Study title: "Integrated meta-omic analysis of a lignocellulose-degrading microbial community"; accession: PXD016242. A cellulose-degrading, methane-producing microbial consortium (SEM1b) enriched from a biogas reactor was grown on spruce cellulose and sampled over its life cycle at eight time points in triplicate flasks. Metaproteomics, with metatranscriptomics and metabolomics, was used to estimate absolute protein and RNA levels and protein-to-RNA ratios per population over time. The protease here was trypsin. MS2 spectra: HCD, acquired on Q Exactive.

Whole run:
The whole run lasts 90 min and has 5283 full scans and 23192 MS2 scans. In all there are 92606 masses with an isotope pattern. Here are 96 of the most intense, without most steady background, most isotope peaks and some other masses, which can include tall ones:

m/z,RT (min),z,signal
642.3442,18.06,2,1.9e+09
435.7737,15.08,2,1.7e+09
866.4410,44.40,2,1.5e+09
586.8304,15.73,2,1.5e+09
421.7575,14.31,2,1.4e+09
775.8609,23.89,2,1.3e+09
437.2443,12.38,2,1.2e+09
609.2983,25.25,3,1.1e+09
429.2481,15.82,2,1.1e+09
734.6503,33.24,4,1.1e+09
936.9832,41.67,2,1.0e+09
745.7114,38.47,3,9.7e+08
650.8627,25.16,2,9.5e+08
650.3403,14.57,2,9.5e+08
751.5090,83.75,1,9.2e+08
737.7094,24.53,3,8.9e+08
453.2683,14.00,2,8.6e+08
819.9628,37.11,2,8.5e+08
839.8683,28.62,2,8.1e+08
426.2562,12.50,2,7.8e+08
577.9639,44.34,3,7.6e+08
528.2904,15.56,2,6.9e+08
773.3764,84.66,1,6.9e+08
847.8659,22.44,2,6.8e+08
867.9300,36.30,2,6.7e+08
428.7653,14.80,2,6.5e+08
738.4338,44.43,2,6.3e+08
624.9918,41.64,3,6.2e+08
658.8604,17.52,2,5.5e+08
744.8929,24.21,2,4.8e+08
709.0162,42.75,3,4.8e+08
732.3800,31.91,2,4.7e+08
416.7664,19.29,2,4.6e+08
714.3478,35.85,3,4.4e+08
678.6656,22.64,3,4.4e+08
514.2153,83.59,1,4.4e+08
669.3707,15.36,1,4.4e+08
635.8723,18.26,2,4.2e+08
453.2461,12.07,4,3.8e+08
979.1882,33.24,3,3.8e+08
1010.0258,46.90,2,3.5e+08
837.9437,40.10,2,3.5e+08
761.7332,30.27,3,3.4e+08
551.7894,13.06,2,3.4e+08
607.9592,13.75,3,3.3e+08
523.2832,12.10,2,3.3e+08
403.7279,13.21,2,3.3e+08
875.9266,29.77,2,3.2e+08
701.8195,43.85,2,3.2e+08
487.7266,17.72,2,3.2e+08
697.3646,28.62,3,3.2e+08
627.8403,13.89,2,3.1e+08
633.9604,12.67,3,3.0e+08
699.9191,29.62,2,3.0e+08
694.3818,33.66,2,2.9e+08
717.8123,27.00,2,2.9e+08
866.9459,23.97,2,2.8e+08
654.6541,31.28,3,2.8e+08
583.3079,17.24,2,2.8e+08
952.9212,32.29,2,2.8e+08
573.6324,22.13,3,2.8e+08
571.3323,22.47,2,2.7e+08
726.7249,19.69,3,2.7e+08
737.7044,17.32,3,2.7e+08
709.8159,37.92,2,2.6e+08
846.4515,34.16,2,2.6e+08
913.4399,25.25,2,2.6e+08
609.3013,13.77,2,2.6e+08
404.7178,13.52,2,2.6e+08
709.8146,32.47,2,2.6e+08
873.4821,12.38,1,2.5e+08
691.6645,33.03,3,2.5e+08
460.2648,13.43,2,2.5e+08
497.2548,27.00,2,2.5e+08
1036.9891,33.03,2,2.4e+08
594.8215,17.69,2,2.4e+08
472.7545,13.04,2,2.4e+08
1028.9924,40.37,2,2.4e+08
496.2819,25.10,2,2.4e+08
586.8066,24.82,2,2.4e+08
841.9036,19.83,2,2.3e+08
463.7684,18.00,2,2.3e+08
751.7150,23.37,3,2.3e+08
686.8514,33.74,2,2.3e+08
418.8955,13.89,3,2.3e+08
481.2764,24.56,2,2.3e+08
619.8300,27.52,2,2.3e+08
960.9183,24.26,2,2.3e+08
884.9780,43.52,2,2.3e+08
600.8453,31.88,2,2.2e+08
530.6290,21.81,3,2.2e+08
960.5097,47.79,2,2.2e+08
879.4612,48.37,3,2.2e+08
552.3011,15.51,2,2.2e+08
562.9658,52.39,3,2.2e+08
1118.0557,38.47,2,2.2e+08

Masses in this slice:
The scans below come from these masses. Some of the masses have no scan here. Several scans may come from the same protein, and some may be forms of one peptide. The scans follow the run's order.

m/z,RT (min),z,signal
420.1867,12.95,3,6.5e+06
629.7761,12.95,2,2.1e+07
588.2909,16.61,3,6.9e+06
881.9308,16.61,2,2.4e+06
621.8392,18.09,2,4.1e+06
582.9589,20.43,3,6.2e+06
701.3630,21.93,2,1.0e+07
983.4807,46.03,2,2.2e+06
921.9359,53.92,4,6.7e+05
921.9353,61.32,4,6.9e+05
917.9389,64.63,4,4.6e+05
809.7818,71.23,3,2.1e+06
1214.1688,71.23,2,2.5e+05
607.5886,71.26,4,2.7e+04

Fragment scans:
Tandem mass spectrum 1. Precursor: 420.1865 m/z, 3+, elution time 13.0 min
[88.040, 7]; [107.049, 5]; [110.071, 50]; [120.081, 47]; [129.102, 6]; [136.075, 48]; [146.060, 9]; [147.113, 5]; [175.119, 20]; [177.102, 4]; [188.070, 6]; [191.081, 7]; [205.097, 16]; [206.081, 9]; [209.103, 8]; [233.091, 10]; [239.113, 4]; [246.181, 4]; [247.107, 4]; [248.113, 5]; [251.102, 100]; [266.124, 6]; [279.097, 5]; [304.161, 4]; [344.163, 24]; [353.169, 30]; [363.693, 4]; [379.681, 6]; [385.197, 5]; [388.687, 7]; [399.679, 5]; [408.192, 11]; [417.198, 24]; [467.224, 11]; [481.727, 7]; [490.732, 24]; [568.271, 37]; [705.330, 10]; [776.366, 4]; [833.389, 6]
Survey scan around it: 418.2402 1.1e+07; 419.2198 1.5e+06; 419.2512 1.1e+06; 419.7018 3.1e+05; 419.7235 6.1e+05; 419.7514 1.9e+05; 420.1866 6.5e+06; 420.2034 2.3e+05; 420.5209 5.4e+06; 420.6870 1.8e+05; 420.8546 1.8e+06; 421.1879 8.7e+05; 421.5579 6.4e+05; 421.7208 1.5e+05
Sequence: DYFGAHTYER
Confidence in the match: 99%
Source protein: 6-phosphogluconate dehydrogenase, decarboxylating (gnd, L7VV64, Thermoclostridium stercorarium)
Peak assignments: y1 (175.12), y2 (304.16), y3 (467.22), y4 (568.27), y5 (705.33), y5++ (353.17), y6 (776.37), y6++ (388.69), y7 (833.39), y7++ (417.20), y8++ (490.73), b2 (279.10), y5-H2O++ (344.16), y6-H2O++ (379.68), y7-H2O++ (408.19), y8-H2O++ (481.73), a1 (88.04), a2 (251.10), int. FG-CO (177.10), int. FG (205.10), int. AH (209.10), int. HT (239.11), int. GAH (266.12), imm H (110.07), imm F (120.08), imm Y (136.08)

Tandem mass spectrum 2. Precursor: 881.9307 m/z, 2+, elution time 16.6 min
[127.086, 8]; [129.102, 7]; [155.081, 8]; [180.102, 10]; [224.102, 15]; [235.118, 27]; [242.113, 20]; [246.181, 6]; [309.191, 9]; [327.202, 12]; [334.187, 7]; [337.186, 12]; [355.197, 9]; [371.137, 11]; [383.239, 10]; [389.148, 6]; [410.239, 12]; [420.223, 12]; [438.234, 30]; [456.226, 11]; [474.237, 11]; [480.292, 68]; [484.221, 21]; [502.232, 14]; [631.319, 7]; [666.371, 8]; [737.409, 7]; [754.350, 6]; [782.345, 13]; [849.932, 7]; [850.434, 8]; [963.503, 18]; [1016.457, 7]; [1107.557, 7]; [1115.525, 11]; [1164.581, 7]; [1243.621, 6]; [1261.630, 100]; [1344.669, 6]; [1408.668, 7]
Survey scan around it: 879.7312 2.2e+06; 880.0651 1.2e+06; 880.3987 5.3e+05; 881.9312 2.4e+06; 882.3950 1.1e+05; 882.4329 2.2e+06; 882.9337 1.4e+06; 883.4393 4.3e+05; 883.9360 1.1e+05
Sequence: GPSLM[+15.9949]PGGSPEAWPHVK
Confidence in the match: 99%
Source protein: 6-phosphogluconate dehydrogenase, decarboxylating (gnd, L7VV64, Thermoclostridium stercorarium)
Peak assignments: y2 (246.18), y3 (383.24), y4 (480.29), y5 (666.37), y6 (737.41), y8 (963.50), y10 (1107.56), y11 (1164.58), y12 (1261.63), y12++ (631.32), y13 (1408.67), b2 (155.08), b3 (242.11), b4 (355.20), b5 (502.23), y1-H2O (129.10), y12-H2O (1243.62), y13-CH4SO (1344.67), b3-H2O (224.10), b4-H2O (337.19), b5-CH4SO (438.23), b5-H2O (484.22), b9-H2O (782.35), a2 (127.09), a4 (327.20), a5 (474.24), precursor-CH4SO++ (849.93), int. PH (235.12), int. PHV (334.19), precursor-CH4SO++ iso1 (850.43)

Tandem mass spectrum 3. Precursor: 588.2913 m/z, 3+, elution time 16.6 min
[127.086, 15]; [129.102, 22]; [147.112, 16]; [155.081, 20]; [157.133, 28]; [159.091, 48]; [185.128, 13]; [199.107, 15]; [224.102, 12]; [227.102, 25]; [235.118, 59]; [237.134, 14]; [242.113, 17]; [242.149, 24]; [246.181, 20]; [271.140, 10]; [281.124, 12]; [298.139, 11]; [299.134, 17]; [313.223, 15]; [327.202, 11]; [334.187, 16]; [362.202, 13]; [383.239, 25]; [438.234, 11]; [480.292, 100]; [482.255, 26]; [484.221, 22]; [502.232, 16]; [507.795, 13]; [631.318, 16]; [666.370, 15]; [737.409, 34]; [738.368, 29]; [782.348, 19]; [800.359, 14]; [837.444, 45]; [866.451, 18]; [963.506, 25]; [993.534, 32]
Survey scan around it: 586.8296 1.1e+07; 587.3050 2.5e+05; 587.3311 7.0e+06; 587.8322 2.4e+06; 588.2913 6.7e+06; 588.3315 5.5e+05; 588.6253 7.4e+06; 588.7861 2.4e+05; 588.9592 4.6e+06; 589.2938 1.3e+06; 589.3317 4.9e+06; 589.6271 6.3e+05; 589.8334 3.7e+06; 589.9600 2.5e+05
Same neutral mass as scan 2, at another charge and at about the same time. Shared peaks include that scan's b5, y2, y3, y4, y5, y6, y8 and y12++.
Sequence: GPSLM[+15.9949]PGGSPEAWPHVK
Confidence in the match: 99%
Source protein: 6-phosphogluconate dehydrogenase, decarboxylating (gnd, L7VV64, Thermoclostridium stercorarium)
Peak assignments: y1 (147.11), y2 (246.18), y3 (383.24), y4 (480.29), y5 (666.37), y6 (737.41), y7 (866.45), y8 (963.51), y8++ (482.26), y12++ (631.32), b2 (155.08), b3 (242.11), b5 (502.23), b9 (800.36), y1-H2O (129.10), b3-H2O (224.10), b5-CH4SO (438.23), b5-H2O (484.22), b9-H2O (782.35), a2 (127.09), int. PE-CO (199.11), int. PE (227.10), int. PH (235.12), int. HV (237.13), int. PEA (298.14), int. PGGS (299.13), int. PHV (334.19), imm W (159.09)

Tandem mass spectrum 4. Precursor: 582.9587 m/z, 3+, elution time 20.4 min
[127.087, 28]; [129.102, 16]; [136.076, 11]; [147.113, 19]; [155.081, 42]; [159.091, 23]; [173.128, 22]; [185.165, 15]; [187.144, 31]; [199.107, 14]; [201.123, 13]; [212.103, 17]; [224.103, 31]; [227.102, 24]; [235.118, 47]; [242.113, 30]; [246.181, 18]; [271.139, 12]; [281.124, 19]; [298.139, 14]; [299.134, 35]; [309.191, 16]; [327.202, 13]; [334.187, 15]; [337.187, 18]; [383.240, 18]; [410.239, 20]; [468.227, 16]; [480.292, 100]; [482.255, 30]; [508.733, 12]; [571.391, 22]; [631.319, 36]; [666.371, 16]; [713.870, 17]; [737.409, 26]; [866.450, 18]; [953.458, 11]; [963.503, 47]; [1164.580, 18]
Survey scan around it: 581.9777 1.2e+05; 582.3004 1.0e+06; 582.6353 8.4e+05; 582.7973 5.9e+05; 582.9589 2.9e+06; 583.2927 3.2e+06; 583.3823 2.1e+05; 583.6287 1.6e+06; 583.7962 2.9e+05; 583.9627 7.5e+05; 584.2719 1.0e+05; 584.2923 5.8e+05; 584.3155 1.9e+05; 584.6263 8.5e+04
Against scan 2, the neutral mass is about 15.99 Da lighter. The peaks in common include that scan's y2, y3, y4, y5, y6, y8, y11 and y12++.
Sequence: GPSLMPGGSPEAWPHVK
Confidence in the match: 99%
Source protein: 6-phosphogluconate dehydrogenase, decarboxylating (gnd, L7VV64, Thermoclostridium stercorarium)
Peak assignments: y1 (147.11), y2 (246.18), y3 (383.24), y4 (480.29), y5 (666.37), y6 (737.41), y7 (866.45), y8 (963.50), y8++ (482.26), y11 (1164.58), y12++ (631.32), b2 (155.08), b3 (242.11), y1-H2O (129.10), b3-H2O (224.10), b4-H2O (337.19), b5-H2O (468.23), a2 (127.09), int. SL-CO (173.13), int. PE-CO (199.11), int. SL (201.12), int. PGG (212.10), int. PE (227.10), int. PH (235.12), int. PEA (298.14), int. PGGS (299.13), int. PHV (334.19), imm W (159.09)

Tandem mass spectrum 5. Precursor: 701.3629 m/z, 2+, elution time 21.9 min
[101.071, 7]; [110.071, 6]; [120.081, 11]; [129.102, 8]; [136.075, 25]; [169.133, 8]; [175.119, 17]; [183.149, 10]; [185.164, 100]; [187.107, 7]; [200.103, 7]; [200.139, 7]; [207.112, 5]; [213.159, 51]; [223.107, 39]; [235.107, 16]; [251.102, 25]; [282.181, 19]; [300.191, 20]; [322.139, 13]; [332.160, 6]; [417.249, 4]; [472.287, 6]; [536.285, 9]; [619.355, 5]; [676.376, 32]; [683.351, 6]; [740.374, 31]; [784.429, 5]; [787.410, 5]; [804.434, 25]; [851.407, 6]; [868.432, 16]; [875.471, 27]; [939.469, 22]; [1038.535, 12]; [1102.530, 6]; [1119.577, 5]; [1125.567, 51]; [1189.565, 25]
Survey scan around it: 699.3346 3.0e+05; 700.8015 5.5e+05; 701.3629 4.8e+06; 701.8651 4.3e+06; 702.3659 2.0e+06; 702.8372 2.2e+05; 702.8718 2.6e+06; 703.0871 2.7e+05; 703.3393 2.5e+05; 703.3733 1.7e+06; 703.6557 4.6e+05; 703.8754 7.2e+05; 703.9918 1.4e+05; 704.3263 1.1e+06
Sequence: IVSYAQGFTLM[+15.9949]R
Confidence in the match: 99%
Source protein: 6-phosphogluconate dehydrogenase, decarboxylating (gnd, L7VV64, Thermoclostridium stercorarium)
Peak assignments: y1 (175.12), y4 (536.29), y5 (683.35), y6 (740.37), y7 (868.43), y8 (939.47), y9 (1102.53), y10 (1189.57), b2 (213.16), b3 (300.19), y4-CH4SO (472.29), y5-CH4SO (619.36), y6-CH4SO (676.38), y7-CH4SO (804.43), y7-NH3 (851.41), y8-CH4SO (875.47), y9-CH4SO (1038.54), y10-CH4SO (1125.57), b3-H2O (282.18), a2 (185.16), int. VS (187.11), int. AQ (200.10), int. YA-CO (207.11), int. SY-CO (223.11), int. YA (235.11), int. SY (251.10), int. SYA (322.14), imm Q (101.07), imm F (120.08), imm Y (136.08)

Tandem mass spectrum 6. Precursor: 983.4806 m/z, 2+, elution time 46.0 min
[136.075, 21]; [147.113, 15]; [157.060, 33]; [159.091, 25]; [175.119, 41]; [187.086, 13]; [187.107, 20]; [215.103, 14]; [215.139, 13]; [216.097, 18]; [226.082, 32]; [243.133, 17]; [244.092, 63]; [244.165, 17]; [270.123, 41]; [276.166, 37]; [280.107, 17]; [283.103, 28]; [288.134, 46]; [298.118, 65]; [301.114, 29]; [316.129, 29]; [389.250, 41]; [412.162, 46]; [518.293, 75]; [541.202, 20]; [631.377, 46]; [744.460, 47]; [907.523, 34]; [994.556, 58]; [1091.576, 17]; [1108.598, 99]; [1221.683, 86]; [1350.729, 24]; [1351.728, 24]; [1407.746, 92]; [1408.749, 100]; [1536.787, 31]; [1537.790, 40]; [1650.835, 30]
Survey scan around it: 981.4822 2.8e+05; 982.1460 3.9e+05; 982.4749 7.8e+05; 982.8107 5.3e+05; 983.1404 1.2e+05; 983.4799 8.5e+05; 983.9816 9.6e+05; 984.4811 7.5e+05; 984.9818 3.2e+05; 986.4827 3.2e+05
Sequence: none found

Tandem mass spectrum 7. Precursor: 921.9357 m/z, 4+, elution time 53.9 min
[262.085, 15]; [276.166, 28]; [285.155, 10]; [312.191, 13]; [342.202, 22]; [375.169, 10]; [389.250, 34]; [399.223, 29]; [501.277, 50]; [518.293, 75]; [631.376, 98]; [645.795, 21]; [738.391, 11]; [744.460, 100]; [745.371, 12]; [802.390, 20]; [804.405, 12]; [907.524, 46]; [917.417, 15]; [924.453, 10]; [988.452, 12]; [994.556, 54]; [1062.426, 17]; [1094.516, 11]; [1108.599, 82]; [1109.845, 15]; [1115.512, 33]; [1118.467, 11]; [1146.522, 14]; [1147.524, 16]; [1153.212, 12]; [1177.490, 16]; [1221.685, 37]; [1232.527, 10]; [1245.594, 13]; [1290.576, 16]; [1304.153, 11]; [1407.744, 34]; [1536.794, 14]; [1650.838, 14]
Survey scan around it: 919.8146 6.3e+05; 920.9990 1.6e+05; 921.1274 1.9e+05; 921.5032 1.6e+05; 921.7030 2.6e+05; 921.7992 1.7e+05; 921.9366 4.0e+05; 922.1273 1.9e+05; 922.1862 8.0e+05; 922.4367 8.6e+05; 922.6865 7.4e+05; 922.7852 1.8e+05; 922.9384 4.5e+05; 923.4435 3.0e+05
Sequence: DLLGMTADEM[+15.9949]HEVFKEWNEGDLNSYLIEITR
Confidence in the match: 60%
Close rivals: DLLGM[+15.9949]TADEMHEVFKEWNEGDLNSYLIEITR (30%)
The fragments leave the site open.
Source protein: 6-phosphogluconate dehydrogenase, decarboxylating (gnd, L7VV64, Thermoclostridium stercorarium)
Peak assignments for the first candidate: y2 (276.17), y3 (389.25), y4 (518.29), y5 (631.38), y6 (744.46), y7 (907.52), y8 (994.56), y9 (1108.60), y10 (1221.69), b3 (342.20), b4 (399.22), b21++ (1232.53)

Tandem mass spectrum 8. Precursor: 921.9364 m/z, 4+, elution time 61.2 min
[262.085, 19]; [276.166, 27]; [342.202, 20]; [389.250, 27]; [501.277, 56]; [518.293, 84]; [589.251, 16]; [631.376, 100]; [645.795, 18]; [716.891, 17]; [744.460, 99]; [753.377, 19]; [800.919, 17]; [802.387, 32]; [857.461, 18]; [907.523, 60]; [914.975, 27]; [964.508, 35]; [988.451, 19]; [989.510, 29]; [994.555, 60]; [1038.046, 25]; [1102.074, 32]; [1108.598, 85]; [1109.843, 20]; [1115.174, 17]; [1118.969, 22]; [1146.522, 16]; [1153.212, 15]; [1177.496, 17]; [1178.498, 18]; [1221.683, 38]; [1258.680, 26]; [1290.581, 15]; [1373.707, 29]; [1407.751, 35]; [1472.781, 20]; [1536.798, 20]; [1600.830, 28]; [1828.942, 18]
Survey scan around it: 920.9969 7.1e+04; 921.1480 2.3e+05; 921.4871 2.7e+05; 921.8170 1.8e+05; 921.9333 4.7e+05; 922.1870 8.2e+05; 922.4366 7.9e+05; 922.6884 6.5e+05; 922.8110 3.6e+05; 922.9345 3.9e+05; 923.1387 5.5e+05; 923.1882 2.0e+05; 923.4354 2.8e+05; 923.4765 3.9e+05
Sequence: DLLGMTADEM[+15.9949]HEVFKEWNEGDLNSYLIEITR
Confidence in the match: 45%
Close rivals: DLLGM[+15.9949]TADEMHEVFKEWNEGDLNSYLIEITR (40%)
The fragments leave the site open.
Source protein: 6-phosphogluconate dehydrogenase, decarboxylating (gnd, L7VV64, Thermoclostridium stercorarium)
Peak assignments for the first candidate: y2 (276.17), y3 (389.25), y4 (518.29), y5 (631.38), y6 (744.46), y7 (907.52), y8 (994.56), y9 (1108.60), y10 (1221.68), y28+++ (1115.17), b3 (342.20), y13-NH3++ (753.38)

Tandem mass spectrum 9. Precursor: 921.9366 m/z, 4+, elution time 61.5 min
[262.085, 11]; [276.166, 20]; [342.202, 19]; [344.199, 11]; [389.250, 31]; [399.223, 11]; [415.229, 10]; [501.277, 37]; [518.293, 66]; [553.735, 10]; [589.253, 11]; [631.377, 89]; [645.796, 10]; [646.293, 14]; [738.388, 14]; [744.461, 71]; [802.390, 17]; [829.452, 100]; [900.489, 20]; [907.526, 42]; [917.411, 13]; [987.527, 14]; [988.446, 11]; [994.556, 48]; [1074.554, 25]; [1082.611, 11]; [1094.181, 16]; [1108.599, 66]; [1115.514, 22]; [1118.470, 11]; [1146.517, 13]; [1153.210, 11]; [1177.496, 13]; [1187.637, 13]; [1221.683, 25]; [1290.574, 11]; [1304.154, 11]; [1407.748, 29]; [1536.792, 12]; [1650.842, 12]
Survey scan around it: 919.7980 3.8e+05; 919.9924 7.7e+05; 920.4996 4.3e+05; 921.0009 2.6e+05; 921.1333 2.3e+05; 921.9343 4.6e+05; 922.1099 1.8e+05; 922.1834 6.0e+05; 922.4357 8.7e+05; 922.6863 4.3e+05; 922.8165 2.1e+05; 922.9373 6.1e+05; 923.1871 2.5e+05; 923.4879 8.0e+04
Sequence: DLLGMTADEM[+15.9949]HEVFKEWNEGDLNSYLIEITR
Confidence in the match: 55%
Close rivals: DLLGM[+15.9949]TADEMHEVFKEWNEGDLNSYLIEITR (35%)
The fragments leave the site open.
Source protein: 6-phosphogluconate dehydrogenase, decarboxylating (gnd, L7VV64, Thermoclostridium stercorarium)
Peak assignments for the first candidate: y2 (276.17), y3 (389.25), y4 (518.29), y5 (631.38), y6 (744.46), y7 (907.53), y8 (994.56), y9 (1108.60), y10 (1221.68), b3 (342.20), b4 (399.22)

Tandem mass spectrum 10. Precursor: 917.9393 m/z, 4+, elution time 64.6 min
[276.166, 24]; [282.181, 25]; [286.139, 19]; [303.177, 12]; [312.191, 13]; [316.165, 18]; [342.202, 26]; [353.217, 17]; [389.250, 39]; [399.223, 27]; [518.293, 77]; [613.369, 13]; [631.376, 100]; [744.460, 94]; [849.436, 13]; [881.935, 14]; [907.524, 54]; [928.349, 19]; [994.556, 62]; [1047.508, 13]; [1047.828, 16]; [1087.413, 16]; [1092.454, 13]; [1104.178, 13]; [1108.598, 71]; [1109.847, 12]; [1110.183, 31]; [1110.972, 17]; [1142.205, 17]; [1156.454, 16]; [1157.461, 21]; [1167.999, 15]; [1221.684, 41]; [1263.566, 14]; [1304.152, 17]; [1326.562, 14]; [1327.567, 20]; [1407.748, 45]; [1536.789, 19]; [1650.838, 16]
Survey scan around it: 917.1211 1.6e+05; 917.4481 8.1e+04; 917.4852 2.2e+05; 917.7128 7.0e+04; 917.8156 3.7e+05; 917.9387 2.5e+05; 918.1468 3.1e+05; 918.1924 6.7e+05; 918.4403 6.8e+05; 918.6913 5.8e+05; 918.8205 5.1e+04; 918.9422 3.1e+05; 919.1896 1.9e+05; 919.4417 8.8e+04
Sequence: DLLGMTADEMHEVFKEWNEGDLNSYLIEITR
Confidence in the match: 90%
Source protein: 6-phosphogluconate dehydrogenase, decarboxylating (gnd, L7VV64, Thermoclostridium stercorarium)
Peak assignments: y2 (276.17), y3 (389.25), y4 (518.29), y5 (631.38), y6 (744.46), y7 (907.52), y8 (994.56), y9 (1108.60), y10 (1221.68), y28+++ (1109.85), b3 (342.20), b4 (399.22), y5-H2O (613.37), int. GDL (286.14), y28+++ iso1 (1110.18)

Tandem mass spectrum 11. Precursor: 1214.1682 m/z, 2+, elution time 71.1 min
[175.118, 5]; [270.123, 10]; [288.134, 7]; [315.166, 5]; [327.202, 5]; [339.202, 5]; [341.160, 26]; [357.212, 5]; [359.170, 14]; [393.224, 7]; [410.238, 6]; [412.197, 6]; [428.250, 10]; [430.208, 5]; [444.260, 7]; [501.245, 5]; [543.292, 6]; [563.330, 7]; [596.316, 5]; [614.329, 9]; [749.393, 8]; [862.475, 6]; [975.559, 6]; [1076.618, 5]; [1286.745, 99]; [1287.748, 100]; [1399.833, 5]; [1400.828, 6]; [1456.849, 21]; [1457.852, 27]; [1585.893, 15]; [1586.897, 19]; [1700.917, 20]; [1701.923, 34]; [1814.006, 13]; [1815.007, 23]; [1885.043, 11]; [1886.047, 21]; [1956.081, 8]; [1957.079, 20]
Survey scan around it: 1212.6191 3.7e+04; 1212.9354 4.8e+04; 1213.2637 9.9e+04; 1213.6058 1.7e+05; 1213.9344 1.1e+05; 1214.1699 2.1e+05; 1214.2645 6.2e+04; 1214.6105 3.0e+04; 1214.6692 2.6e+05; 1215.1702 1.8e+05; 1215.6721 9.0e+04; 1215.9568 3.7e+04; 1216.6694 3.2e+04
Sequence: WTAIAALDEGIPLTLIGEAVFAR
Confidence in the match: 99%
Source protein: 6-phosphogluconate dehydrogenase, decarboxylating (gnd, L7VV64, Thermoclostridium stercorarium)
Peak assignments: y1 (175.12), y3 (393.22), y5 (563.33), y7 (749.39), y8 (862.48), y9 (975.56), y10 (1076.62), y12 (1286.75), y13 (1399.83), y14 (1456.85), y15 (1585.89), y16 (1700.92), y17 (1814.01), y18 (1885.04), y19 (1956.08), b2 (288.13), b3 (359.17), b5 (543.29), b6 (614.33), b2-H2O (270.12), b3-H2O (341.16), b6-H2O (596.32), int. AIAA (327.20), int. TAIA (357.21), y12 iso1 (1287.75), y13 iso1 (1400.83), y14 iso1 (1457.85), y15 iso1 (1586.90), y16 iso1 (1701.92), y17 iso1 (1815.01), y18 iso1 (1886.05)

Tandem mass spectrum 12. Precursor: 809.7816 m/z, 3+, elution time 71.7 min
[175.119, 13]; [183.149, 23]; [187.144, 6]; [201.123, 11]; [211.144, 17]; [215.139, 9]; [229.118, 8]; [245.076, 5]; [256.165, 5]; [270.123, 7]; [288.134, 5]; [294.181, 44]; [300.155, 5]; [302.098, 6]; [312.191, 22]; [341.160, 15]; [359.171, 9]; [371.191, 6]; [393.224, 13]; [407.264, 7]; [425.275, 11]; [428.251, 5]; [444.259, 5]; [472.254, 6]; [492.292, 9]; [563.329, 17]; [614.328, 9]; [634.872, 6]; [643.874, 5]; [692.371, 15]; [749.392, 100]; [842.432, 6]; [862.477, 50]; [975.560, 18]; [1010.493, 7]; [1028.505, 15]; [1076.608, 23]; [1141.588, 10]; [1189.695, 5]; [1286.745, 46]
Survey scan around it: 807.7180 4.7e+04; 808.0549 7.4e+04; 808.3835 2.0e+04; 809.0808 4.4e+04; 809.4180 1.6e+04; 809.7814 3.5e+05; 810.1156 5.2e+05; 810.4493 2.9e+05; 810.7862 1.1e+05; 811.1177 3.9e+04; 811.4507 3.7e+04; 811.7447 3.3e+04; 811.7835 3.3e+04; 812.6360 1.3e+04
Same neutral mass as scan 11, at another charge. The peaks in common include that scan's y1, y3, y5, y7, y8, y9, y10 and y12.
Sequence: WTAIAALDEGIPLTLIGEAVFAR
Confidence in the match: 99%
Source protein: 6-phosphogluconate dehydrogenase, decarboxylating (gnd, L7VV64, Thermoclostridium stercorarium)
Peak assignments: y1 (175.12), y3 (393.22), y4 (492.29), y5 (563.33), y6 (692.37), y7 (749.39), y8 (862.48), y9 (975.56), y10 (1076.61), y11 (1189.70), y12 (1286.75), y12++ (643.87), b2 (288.13), b3 (359.17), b4 (472.25), b6 (614.33), b8 (842.43), b10 (1028.51), b11 (1141.59), y12-H2O++ (634.87), b2-H2O (270.12), b3-H2O (341.16), b10-H2O (1010.49), a4 (444.26), int. IP-CO (183.15), int. LT-CO (187.14), int. LD-CO (201.12), int. IP (211.14), int. LT (215.14), int. LD (229.12), int. DE (245.08), int. AIA (256.17), int. PLT-H2O (294.18), int. ALD (300.16), int. DEG (302.10), int. PLT (312.19), int. AALD (371.19), int. IPLT (425.28)

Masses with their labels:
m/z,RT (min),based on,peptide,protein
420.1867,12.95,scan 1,DYFGAHTYER,gnd
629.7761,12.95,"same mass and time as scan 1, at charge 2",DYFGAHTYER,gnd
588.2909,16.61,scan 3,GPSLM[+15.9949]PGGSPEAWPHVK,gnd
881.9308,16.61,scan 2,GPSLM[+15.9949]PGGSPEAWPHVK,gnd
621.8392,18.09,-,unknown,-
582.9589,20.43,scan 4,GPSLMPGGSPEAWPHVK,gnd
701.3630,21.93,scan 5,IVSYAQGFTLM[+15.9949]R,gnd
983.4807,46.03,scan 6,unknown,-
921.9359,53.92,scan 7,DLLGMTADEM[+15.9949]HEVFKEWNEGDLNSYLIEITR (site uncertain),gnd
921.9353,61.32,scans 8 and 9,DLLGMTADEM[+15.9949]HEVFKEWNEGDLNSYLIEITR (site uncertain),gnd
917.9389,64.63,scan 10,DLLGMTADEMHEVFKEWNEGDLNSYLIEITR,gnd
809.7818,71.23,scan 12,WTAIAALDEGIPLTLIGEAVFAR,gnd
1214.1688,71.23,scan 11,WTAIAALDEGIPLTLIGEAVFAR,gnd
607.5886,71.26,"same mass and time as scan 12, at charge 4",WTAIAALDEGIPLTLIGEAVFAR,gnd

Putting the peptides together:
- Scans 1, 2, 3, 4, 5, 7, 8, 9, 10, 11 and 12: 5 peptides of 6-phosphogluconate dehydrogenase, decarboxylating (gnd, L7VV64, Thermoclostridium stercorarium). These scans cover residues 138-154, 207-237, 266-288, 331-342 and 447-456 of its 483 residues.